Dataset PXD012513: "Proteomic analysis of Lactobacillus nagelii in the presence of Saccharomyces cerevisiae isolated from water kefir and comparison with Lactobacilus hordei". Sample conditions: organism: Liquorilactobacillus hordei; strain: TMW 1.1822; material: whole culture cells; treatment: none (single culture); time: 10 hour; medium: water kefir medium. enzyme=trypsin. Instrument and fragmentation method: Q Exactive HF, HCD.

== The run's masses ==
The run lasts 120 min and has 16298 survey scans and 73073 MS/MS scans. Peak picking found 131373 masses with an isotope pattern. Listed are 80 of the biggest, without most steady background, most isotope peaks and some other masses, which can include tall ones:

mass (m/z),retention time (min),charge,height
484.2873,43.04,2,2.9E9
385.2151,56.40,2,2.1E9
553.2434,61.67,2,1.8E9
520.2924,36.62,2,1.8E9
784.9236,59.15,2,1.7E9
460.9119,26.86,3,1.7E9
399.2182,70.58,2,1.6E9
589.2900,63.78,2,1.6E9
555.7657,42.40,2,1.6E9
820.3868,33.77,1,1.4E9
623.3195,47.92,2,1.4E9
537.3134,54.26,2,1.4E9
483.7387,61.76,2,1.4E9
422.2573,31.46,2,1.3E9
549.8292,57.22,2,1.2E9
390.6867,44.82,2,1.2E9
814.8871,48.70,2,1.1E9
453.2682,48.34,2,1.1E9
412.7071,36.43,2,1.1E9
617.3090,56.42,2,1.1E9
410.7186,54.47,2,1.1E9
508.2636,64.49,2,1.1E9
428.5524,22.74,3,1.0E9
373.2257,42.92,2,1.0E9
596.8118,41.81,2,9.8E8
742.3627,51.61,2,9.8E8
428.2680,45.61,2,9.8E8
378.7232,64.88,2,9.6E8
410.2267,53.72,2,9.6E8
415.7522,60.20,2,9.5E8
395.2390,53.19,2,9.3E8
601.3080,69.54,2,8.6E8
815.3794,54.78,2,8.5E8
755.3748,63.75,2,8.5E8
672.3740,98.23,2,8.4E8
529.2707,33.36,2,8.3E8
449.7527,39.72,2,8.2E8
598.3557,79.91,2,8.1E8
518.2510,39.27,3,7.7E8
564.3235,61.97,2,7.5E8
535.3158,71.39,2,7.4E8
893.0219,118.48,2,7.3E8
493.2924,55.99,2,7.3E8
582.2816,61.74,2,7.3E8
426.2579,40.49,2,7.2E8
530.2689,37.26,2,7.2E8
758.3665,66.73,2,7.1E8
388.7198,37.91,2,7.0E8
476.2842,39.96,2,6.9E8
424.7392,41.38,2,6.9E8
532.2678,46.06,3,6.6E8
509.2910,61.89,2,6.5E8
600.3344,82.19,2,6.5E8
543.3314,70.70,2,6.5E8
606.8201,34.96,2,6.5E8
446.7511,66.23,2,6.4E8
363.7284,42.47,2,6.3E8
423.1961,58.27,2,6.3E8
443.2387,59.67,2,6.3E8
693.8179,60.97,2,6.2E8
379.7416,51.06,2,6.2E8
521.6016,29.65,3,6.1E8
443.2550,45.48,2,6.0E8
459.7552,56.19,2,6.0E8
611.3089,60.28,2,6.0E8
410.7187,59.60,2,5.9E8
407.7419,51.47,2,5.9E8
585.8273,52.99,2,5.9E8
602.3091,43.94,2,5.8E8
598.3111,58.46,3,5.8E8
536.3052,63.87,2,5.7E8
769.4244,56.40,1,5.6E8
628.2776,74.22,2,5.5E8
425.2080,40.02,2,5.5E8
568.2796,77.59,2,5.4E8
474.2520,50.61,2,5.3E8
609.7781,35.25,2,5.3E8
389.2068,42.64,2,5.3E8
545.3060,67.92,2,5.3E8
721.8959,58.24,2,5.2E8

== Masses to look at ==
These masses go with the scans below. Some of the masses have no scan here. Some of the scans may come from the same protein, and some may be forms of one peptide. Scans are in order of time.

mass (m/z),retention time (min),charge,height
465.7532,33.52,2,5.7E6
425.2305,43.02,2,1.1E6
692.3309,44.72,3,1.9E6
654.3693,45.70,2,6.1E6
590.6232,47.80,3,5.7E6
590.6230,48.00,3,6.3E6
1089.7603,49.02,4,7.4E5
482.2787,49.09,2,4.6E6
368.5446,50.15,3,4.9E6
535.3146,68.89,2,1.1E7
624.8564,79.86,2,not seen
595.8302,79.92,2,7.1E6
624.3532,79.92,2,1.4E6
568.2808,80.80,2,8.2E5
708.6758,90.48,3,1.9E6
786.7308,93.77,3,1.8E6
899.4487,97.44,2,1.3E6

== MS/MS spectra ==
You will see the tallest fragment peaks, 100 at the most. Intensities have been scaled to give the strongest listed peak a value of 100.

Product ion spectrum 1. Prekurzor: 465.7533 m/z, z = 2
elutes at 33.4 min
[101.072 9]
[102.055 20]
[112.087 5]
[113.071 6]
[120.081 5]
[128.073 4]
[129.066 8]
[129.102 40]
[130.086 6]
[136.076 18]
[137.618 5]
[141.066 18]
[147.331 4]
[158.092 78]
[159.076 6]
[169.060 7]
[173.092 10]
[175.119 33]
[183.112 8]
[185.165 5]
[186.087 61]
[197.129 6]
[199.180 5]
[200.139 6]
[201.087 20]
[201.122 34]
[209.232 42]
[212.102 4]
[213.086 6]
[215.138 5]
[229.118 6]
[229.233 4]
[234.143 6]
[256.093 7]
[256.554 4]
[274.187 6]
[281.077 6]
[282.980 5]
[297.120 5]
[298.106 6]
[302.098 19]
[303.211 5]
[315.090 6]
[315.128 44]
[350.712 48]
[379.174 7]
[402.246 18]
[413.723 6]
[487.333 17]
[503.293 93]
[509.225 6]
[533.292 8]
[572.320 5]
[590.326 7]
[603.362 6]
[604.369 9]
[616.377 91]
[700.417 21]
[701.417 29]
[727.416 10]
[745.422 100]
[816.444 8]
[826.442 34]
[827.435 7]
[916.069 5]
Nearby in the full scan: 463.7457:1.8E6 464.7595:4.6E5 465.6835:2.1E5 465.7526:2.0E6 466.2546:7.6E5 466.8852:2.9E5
Potential peptides:
1. NAEITQVR (very high)
Peaks accounted for: 175.12 (y1), 274.19 (y2), 402.25 (y3), 503.29 (y4), 616.38 (y5), 745.42 (y6), 186.09 (b2), 315.13 (b3), 727.42 (y6-H2O), 169.06 (b2-NH3), 297.12 (b3-H2O), 298.11 (b3-NH3), 158.09 (a2), 173.09 (AE-CO internal), 197.13 (IT-H2O internal), 201.09 (AE internal), 215.14 (IT internal), 101.07 (imm(Q)), 102.06 (imm(E)), 112.09 (imm(R-NH3))

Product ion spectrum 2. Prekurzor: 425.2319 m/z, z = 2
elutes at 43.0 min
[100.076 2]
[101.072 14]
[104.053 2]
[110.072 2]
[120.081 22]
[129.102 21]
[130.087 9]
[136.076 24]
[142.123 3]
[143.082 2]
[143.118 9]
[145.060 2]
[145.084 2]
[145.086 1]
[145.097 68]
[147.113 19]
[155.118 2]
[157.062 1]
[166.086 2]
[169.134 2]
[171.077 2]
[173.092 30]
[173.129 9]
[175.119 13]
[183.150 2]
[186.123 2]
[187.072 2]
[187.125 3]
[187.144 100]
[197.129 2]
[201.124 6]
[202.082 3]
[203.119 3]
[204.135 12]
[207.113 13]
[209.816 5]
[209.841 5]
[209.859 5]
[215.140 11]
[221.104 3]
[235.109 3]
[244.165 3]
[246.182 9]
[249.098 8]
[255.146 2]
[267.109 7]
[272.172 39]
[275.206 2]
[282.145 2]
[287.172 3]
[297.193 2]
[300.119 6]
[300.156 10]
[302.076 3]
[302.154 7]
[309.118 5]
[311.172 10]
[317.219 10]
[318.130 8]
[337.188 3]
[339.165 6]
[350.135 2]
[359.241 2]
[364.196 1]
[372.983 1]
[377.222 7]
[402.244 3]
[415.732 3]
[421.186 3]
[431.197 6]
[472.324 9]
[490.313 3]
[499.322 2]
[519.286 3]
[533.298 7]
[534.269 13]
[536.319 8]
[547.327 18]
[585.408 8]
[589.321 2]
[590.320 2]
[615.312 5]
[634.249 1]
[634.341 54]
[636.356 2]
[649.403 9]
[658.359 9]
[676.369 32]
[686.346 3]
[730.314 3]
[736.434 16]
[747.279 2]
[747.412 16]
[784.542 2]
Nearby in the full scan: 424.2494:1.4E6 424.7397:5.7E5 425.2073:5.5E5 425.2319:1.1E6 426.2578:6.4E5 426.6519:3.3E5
Potential peptides:
1. TAEGLMVK isolated at M+1 (very high)
Peaks accounted for: 147.11 (y1), 246.18 (y2), 377.22 (y3), 547.33 (y5), 676.37 (y6), 747.41 (y7), 173.09 (b2), 129.10 (y1-H2O), 130.09 (y1-NH3), 658.36 (y6-H2O), 145.10 (a2), 282.15 (EGL-H2O internal), 300.16 (EGL internal), 302.15 (GLM internal), 431.20 (EGLM internal), 104.05 (imm(M))

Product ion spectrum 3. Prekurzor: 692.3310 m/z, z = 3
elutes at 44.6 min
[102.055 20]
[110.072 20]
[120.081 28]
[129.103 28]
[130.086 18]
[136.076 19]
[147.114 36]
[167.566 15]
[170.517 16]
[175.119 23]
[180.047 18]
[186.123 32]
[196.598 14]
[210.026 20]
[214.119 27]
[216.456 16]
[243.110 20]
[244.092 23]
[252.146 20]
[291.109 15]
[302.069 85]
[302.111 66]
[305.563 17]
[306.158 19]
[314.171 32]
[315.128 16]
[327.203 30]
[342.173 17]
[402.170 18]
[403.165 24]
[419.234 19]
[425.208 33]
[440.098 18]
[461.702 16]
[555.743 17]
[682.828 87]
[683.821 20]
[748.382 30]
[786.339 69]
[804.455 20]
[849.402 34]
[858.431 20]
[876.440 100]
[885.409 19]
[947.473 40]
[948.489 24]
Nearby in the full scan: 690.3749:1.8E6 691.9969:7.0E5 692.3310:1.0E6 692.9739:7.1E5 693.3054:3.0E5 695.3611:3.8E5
Potential peptides:
1. DQNKGNEVNQAQTDLNSAK isolated at M+1 (high)
Peaks accounted for: 147.11 (y1), 748.38 (y7), 876.44 (y8), 947.47 (y9), 244.09 (b2), 786.34 (b7), 885.41 (b8), 129.10 (y1-H2O), 130.09 (y1-NH3), 858.43 (y8-H2O), 555.74 (b10-NH3++), 102.06 (imm(E))

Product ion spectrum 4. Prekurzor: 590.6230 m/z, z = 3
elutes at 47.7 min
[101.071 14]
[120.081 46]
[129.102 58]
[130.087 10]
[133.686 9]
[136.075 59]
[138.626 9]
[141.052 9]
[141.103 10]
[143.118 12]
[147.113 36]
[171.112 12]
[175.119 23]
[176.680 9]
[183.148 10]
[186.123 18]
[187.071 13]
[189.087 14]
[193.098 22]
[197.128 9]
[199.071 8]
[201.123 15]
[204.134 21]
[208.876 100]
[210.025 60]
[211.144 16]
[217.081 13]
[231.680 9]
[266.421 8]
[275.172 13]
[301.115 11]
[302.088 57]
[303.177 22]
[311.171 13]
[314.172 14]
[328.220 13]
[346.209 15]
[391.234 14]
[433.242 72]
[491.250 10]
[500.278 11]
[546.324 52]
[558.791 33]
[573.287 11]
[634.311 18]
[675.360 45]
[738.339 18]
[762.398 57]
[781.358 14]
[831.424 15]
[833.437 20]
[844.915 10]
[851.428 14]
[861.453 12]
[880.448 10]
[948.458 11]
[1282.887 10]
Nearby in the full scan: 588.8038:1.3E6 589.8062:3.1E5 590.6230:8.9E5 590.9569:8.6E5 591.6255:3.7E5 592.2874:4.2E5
Potential peptides:
1. FKDGSVTSGESEISAAGK (very high)
Peaks accounted for: 147.11 (y1), 204.13 (y2), 275.17 (y3), 346.21 (y4), 433.24 (y5), 546.32 (y6), 675.36 (y7), 762.40 (y8), 948.46 (y10), 634.31 (b6), 129.10 (y1-H2O), 130.09 (y1-NH3), 186.12 (y2-H2O), 120.08 (imm(F))

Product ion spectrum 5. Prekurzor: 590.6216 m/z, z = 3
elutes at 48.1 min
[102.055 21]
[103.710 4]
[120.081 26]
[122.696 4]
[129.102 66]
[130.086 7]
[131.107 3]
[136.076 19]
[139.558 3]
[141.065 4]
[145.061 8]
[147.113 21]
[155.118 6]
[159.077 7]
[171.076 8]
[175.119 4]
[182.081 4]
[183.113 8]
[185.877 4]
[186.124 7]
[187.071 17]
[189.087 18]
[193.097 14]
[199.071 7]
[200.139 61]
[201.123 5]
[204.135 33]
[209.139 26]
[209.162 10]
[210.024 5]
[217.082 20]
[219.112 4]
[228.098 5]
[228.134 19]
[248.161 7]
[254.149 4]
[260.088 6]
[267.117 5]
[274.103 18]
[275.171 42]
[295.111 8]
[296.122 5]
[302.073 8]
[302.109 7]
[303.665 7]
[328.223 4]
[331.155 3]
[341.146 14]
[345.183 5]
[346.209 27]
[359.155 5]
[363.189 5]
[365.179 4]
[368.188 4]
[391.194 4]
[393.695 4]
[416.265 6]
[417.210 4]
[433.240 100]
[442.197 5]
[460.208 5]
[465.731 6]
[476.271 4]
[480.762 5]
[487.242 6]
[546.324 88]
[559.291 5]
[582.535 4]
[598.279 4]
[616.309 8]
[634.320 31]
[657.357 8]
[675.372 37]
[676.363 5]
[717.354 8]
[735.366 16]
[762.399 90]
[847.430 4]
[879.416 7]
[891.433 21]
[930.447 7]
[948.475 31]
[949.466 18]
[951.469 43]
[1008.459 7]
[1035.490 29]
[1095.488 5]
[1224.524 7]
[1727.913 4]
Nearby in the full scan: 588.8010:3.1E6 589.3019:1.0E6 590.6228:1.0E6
Same precursor as scan 4 and at about the same time. The peaks in common include scan 4's y2, y3, y4, y5, y6, y7, y8 and y10.
Potential peptides:
1. FKDGSVTSGESEISAAGK (very high)
Peaks accounted for: 147.11 (y1), 204.14 (y2), 275.17 (y3), 346.21 (y4), 433.24 (y5), 546.32 (y6), 675.37 (y7), 762.40 (y8), 891.43 (y9), 948.48 (y10), 1035.49 (y11), 391.19 (b3), 634.32 (b6), 735.37 (b7), 368.19 (b7++), 879.42 (b9), 1008.46 (b10), 1095.49 (b11), 1224.52 (b12), 129.10 (y1-H2O), 130.09 (y1-NH3), 186.12 (y2-H2O), 657.36 (y7-H2O), 930.45 (y10-H2O), 465.73 (y10-H2O++), 616.31 (b6-H2O), 717.35 (b7-H2O), 141.07 (SA-H2O internal), 145.06 (GS internal), 159.08 (SA internal), 171.08 (TS-H2O internal), 183.11 (VT-H2O internal), 187.07 (GE internal), 189.09 (TS internal), 199.07 (ES-H2O internal), 201.12 (VT internal), 217.08 (ES internal), 260.09 (DGS internal), 274.10 (SGE internal), 359.16 (DGSV internal), 102.06 (imm(E)), 120.08 (imm(F))

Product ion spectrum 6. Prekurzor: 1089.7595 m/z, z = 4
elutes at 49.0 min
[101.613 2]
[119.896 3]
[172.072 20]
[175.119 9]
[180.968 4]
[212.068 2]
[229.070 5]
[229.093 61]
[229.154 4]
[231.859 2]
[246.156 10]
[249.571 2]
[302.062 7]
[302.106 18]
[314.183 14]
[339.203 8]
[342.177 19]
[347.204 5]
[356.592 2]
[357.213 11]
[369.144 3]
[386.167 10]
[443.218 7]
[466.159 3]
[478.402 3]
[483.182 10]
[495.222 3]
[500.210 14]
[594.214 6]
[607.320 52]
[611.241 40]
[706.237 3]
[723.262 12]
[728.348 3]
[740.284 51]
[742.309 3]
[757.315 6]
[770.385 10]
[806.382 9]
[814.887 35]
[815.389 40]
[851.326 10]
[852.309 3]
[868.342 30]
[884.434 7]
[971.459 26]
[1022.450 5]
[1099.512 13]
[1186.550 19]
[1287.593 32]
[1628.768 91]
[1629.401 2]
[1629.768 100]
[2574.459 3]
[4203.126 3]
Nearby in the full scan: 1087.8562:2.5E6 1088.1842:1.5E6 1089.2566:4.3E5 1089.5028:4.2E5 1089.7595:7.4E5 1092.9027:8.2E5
Potential peptides: none found

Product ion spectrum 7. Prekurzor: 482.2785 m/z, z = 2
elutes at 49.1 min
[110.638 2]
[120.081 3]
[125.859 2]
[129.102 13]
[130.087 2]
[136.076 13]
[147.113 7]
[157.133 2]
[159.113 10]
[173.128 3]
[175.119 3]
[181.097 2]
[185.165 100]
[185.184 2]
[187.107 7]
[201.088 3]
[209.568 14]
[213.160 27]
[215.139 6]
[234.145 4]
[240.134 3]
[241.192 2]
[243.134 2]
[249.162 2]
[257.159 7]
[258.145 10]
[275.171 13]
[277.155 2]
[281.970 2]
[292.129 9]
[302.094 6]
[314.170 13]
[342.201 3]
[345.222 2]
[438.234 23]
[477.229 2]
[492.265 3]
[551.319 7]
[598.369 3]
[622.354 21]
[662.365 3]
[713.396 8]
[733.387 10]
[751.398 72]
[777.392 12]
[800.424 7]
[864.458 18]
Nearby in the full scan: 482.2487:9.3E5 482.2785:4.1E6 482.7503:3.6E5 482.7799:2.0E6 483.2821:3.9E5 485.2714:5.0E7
Potential peptides:
1. VIEAIYQK (very high)
Peaks accounted for: 147.11 (y1), 275.17 (y2), 438.23 (y3), 551.32 (y4), 622.35 (y5), 751.40 (y6), 213.16 (b2), 342.20 (b3), 129.10 (y1-H2O), 130.09 (y1-NH3), 257.16 (y2-H2O), 258.15 (y2-NH3), 733.39 (y6-H2O), 800.42 (b7-NH3), 185.17 (a2), 201.09 (EA internal), 215.14 (IE-CO internal), 243.13 (IE internal), 249.16 (IY-CO internal), 277.16 (IY internal), 292.13 (YQ internal), 314.17 (IEA internal), 136.08 (imm(Y))

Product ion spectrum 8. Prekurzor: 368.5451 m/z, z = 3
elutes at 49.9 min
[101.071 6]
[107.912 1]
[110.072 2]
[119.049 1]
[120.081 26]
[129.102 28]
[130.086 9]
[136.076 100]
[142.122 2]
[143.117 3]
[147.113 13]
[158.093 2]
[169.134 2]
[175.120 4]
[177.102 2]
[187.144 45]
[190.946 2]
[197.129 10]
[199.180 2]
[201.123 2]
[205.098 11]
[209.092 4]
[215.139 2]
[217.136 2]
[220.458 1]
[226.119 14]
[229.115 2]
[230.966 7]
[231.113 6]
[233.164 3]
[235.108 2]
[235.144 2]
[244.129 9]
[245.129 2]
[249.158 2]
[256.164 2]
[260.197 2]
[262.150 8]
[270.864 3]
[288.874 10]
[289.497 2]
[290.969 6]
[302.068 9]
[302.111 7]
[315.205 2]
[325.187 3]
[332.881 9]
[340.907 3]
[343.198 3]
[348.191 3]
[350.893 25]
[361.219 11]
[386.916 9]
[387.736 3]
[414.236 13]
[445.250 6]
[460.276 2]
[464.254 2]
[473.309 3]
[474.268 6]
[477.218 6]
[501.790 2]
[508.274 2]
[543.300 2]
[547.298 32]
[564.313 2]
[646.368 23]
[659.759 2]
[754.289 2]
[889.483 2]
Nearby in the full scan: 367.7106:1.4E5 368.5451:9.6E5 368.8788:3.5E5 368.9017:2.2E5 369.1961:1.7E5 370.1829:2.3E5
Potential peptides:
1. TIDKVWVSR (very high)
Peaks accounted for: 175.12 (y1), 262.15 (y2), 361.22 (y3), 547.30 (y4), 646.37 (y5), 387.74 (y6++), 889.48 (y7), 445.25 (y7++), 501.79 (y8++), 215.14 (b2), 158.09 (y1-NH3), 197.13 (b2-H2O), 187.14 (a2), 343.20 (DKV internal)

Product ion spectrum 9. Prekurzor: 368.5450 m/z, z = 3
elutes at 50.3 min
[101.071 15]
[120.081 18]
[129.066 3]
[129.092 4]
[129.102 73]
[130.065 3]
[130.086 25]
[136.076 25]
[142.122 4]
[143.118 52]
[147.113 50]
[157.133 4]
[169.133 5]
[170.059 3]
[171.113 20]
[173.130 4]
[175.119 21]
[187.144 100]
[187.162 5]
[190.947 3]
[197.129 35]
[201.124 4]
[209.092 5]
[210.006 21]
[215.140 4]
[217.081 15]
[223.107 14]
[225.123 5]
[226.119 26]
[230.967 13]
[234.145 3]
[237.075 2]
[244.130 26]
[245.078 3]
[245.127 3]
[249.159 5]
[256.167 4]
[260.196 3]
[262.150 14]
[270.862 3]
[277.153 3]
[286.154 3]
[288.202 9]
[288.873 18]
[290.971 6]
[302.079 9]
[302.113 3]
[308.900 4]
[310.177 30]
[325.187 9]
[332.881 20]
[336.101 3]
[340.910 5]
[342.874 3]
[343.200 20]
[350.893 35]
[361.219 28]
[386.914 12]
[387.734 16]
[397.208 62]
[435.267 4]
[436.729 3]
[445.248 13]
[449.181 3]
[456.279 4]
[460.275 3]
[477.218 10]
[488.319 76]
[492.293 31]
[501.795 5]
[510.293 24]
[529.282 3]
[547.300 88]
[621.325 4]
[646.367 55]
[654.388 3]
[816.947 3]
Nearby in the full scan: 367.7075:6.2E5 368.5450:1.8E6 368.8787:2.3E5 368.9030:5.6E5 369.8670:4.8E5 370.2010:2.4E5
Same precursor as scan 8 and at about the same time. Shared peaks include scan 8's y1, y2, y3, y4, y5, y6++, y7++ and y8++.
Potential peptides:
1. TIDKVWVSR (very high)
Peaks accounted for: 175.12 (y1), 262.15 (y2), 361.22 (y3), 547.30 (y4), 646.37 (y5), 387.73 (y6++), 445.25 (y7++), 501.80 (y8++), 215.14 (b2), 245.13 (y2-NH3), 197.13 (b2-H2O), 187.14 (a2), 343.20 (DKV internal), 456.28 (IDKV internal)

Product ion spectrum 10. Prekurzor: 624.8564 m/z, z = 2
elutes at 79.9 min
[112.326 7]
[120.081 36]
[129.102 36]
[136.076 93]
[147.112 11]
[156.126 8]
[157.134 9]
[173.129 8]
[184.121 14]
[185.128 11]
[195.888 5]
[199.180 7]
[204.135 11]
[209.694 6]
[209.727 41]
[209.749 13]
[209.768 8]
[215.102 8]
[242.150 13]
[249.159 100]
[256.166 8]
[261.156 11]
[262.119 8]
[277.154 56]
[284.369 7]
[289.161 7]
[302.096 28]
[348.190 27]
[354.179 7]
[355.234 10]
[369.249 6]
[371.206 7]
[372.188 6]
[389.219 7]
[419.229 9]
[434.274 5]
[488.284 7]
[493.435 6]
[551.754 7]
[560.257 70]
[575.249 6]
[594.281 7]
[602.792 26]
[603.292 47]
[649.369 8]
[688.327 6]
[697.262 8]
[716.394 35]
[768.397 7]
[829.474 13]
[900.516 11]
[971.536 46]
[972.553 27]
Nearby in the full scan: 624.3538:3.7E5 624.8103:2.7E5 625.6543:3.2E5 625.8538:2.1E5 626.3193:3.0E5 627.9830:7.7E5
Potential peptides:
1. YLAALIDVQNK isolated at M+1 (very high)
Peaks accounted for: 147.11 (y1), 261.16 (y2), 389.22 (y3), 488.28 (y4), 716.39 (y6), 829.47 (y7), 900.52 (y8), 971.54 (y9), 277.15 (b2), 348.19 (b3), 419.23 (b4), 129.10 (y1-H2O), 371.21 (y3-H2O), 372.19 (y3-NH3), 249.16 (a2), 157.13 (LA-CO internal), 185.13 (LA internal), 215.10 (DV internal), 256.17 (LAA internal), 369.25 (LAAL internal), 136.08 (imm(Y))

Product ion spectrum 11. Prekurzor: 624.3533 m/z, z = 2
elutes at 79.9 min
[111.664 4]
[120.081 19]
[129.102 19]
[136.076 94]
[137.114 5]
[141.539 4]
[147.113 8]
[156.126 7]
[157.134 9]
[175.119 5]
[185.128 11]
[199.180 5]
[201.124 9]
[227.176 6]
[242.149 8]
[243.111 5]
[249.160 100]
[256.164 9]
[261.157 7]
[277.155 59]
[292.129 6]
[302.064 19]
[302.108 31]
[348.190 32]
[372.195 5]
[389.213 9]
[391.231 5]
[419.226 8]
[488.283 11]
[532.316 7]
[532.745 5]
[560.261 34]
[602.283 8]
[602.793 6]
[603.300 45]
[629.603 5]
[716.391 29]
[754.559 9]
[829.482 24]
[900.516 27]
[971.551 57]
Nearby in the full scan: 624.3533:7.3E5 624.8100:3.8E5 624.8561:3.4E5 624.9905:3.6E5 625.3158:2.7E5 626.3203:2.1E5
Potential peptides:
1. YLAALIDVQNK (very high)
Peaks accounted for: 147.11 (y1), 261.16 (y2), 389.21 (y3), 488.28 (y4), 603.30 (y5), 716.39 (y6), 829.48 (y7), 900.52 (y8), 971.55 (y9), 277.16 (b2), 348.19 (b3), 419.23 (b4), 532.32 (b5), 129.10 (y1-H2O), 372.20 (y3-NH3), 249.16 (a2), 391.23 (a4), 157.13 (LA-CO internal), 185.13 (LA internal), 199.18 (LI-CO internal), 227.18 (LI internal), 243.11 (QN internal), 256.16 (LAA internal), 136.08 (imm(Y))

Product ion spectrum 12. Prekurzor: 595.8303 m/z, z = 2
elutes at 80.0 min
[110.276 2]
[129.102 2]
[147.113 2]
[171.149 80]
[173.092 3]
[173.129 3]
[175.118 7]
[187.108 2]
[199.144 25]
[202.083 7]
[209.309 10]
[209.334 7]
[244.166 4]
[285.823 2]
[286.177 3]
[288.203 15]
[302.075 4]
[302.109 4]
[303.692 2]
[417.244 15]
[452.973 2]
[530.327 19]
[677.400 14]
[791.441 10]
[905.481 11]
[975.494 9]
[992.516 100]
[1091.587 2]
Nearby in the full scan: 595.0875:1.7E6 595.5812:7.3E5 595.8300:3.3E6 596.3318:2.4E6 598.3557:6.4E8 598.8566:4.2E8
Potential peptides:
1. VVSNNFLELR (very high)
Peaks accounted for: 175.12 (y1), 288.20 (y2), 417.24 (y3), 530.33 (y4), 677.40 (y5), 791.44 (y6), 905.48 (y7), 992.52 (y8), 1091.59 (y9), 199.14 (b2), 286.18 (b3), 975.49 (y8-NH3), 171.15 (a2), 187.11 (VS internal), 202.08 (SN internal)

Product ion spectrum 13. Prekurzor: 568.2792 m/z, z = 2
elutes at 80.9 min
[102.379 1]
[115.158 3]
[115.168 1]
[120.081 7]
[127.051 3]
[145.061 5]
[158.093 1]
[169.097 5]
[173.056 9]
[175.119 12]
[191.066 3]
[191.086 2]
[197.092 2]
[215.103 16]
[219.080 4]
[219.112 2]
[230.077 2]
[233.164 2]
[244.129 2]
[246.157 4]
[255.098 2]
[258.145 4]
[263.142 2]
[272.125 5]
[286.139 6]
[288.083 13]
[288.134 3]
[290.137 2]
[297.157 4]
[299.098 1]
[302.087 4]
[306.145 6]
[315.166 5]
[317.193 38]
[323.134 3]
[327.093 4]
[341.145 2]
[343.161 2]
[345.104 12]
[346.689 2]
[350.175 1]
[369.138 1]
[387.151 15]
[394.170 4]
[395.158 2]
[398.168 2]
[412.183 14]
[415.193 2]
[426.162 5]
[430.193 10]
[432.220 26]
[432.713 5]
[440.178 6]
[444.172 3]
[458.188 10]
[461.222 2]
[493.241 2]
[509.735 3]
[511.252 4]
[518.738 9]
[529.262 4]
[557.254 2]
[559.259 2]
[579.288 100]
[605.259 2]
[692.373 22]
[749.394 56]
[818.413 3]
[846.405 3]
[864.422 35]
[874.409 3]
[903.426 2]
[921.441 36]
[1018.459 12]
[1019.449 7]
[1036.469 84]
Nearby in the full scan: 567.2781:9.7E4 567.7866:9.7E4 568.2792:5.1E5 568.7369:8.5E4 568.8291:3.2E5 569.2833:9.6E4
Potential peptides:
1. VDARASETMR (very low)
Peaks accounted for: 175.12 (y1), 921.44 (y8), 461.22 (y8++), 1036.47 (y9), 518.74 (y9++), 215.10 (b2), 286.14 (b3), 158.09 (y1-NH3), 605.26 (y5-H2O), 903.43 (y8-H2O), 1018.46 (y9-H2O), 1019.45 (y9-NH3), 509.74 (y9-H2O++), 197.09 (b2-H2O), 258.15 (a3), 559.26 (precursor-H2O++)

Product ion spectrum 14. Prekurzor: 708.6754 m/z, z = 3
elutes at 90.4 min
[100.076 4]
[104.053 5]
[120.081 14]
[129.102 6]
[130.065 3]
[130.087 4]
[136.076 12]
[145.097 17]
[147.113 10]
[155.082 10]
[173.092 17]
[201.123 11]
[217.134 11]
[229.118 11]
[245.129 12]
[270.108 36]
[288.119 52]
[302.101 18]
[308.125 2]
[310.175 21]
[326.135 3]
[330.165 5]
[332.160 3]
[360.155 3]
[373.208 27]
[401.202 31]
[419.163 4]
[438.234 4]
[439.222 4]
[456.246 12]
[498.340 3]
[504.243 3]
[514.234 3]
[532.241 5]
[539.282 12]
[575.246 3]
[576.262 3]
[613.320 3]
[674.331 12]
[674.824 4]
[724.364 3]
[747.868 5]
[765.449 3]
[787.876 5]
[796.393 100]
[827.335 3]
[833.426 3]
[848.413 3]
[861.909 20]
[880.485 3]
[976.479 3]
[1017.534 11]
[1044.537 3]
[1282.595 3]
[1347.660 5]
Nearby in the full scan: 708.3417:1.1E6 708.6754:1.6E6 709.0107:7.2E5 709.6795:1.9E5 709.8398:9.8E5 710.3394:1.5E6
Potential peptides:
1. ATDLMPFSNEHDLLTQYK isolated at M+1 (very high)
Peaks accounted for: 147.11 (y1), 310.18 (y2), 438.23 (y3), 539.28 (y4), 765.45 (y6), 880.49 (y7), 1017.53 (y8), 1347.66 (y11), 674.33 (y11++), 747.87 (y12++), 796.39 (y13++), 861.91 (y14++), 173.09 (b2), 288.12 (b3), 401.20 (b4), 532.24 (b5), 129.10 (y1-H2O), 130.09 (y1-NH3), 787.88 (y13-NH3++), 155.08 (b2-H2O), 270.11 (b3-H2O), 514.23 (b5-H2O), 145.10 (a2), 373.21 (a4), 201.12 (DL-CO internal), 229.12 (DL internal), 245.13 (LM internal), 330.17 (TDL internal), 332.16 (PFS internal), 575.25 (PFSNE internal), 104.05 (imm(M)), 120.08 (imm(F)), 136.08 (imm(Y))

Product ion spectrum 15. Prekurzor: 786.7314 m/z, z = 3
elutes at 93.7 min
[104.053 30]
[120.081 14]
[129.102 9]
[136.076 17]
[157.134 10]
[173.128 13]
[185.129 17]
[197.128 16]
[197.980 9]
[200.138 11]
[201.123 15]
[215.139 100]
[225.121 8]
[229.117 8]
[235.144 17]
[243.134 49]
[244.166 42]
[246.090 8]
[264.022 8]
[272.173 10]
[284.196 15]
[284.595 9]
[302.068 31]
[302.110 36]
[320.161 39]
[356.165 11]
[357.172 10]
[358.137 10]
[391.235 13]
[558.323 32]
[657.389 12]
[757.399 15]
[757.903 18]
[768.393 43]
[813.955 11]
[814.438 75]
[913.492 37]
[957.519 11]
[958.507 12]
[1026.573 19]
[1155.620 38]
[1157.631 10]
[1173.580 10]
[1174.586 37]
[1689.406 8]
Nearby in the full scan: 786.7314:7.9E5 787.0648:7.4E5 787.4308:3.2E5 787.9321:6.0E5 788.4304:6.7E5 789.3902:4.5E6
Potential peptides:
1. EIMNQDILNESIYHVSLNPK isolated at M+1 (moderate)
2. EIMNQDILN[Deamidated]ESIYHVSLNPK (very low)
A deamidated peptide is hard to tell from a heavier isotope of the unmodified one.
Fragments explained for the first candidate: 244.17 (y2), 558.32 (y5), 657.39 (y6), 957.52 (y8), 1157.63 (y10), 757.40 (y13++), 813.96 (y14++), 243.13 (b2), 129.10 (y1-H2O), 225.12 (b2-H2O), 356.17 (b3-H2O), 215.14 (a2), 358.14 (NQD internal), 104.05 (imm(M)), 136.08 (imm(Y)), 757.90 (y13++ isotope)

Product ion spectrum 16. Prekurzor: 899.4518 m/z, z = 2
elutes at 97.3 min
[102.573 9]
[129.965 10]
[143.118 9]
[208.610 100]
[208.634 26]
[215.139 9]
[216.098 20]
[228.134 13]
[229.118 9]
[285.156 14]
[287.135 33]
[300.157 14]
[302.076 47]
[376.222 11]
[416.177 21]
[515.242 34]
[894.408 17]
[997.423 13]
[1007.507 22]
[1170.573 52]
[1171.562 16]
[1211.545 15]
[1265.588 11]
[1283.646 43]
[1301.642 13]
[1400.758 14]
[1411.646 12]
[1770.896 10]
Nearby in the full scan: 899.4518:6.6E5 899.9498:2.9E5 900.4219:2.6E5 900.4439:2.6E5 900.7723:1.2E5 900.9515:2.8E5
Potential peptides:
1. TNAEVIYIC[Carbamidomethyl]NIMTQK (high)
Peaks accounted for: 376.22 (y3), 894.41 (y7), 1007.51 (y8), 1170.57 (y9), 1283.65 (y10), 216.10 (b2), 287.14 (b3), 416.18 (b4), 515.24 (b5), 228.13 (NI internal), 229.12 (EV internal), 300.16 (AEV internal)

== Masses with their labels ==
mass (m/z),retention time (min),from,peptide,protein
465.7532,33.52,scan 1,NAEITQVR,Uncharacterized protein (A0A3S6QSM8)
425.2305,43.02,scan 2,TAEGLMVK isolated at M+1,Uncharacterized protein (A0A3S6QSM8)
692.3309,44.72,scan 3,DQNKGNEVNQAQTDLNSAK isolated at M+1,Uncharacterized protein (A0A3S6QSM8)
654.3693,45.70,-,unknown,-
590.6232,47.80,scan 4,FKDGSVTSGESEISAAGK,Putative gluconeogenesis factor (A0A3Q8CLH1)
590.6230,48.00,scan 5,FKDGSVTSGESEISAAGK,Putative gluconeogenesis factor (A0A3Q8CLH1)
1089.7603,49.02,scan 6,unknown,-
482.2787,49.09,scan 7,VIEAIYQK,Uncharacterized protein (A0A3S6QSM8)
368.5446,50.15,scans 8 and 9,TIDKVWVSR,Putative gluconeogenesis factor (A0A3Q8CLH1)
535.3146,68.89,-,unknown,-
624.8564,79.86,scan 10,YLAALIDVQNK isolated at M+1,Uncharacterized protein (A0A3S6QSM8)
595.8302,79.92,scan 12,VVSNNFLELR,Putative gluconeogenesis factor (A0A3Q8CLH1)
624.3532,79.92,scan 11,YLAALIDVQNK,Uncharacterized protein (A0A3S6QSM8)
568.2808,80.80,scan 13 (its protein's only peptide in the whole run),VDARASETMR (only a guess),"STT3, if the peptide is right (rests on one peptide)"
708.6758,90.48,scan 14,ATDLMPFSNEHDLLTQYK isolated at M+1,Uncharacterized protein (A0A3S6QSM8)
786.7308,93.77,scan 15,EIMNQDILNESIYHVSLNPK isolated at M+1 (uncertain),Uncharacterized protein (A0A3S6QSM8)
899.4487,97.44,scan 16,TNAEVIYIC[Carbamidomethyl]NIMTQK,Putative gluconeogenesis factor (A0A3Q8CLH1)

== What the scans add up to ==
- Scans 1, 2, 3, 7, 10, 11, 14 and 15: 7 peptides of Uncharacterized protein (BSQ49_12225, A0A3S6QSM8, Liquorilactobacillus hordei). These scans cover residues 93-112, 128-145, 251-258, 274-281, 313-320, 404-414 and 436-454 of its 474 residues.
- Scans 4, 5, 8, 9, 12 and 16: 4 peptides of Putative gluconeogenesis factor (BSQ49_03130, A0A3Q8CLH1, Liquorilactobacillus hordei). These scans cover residues 145-171, 220-234 and 299-308 of its 339 residues.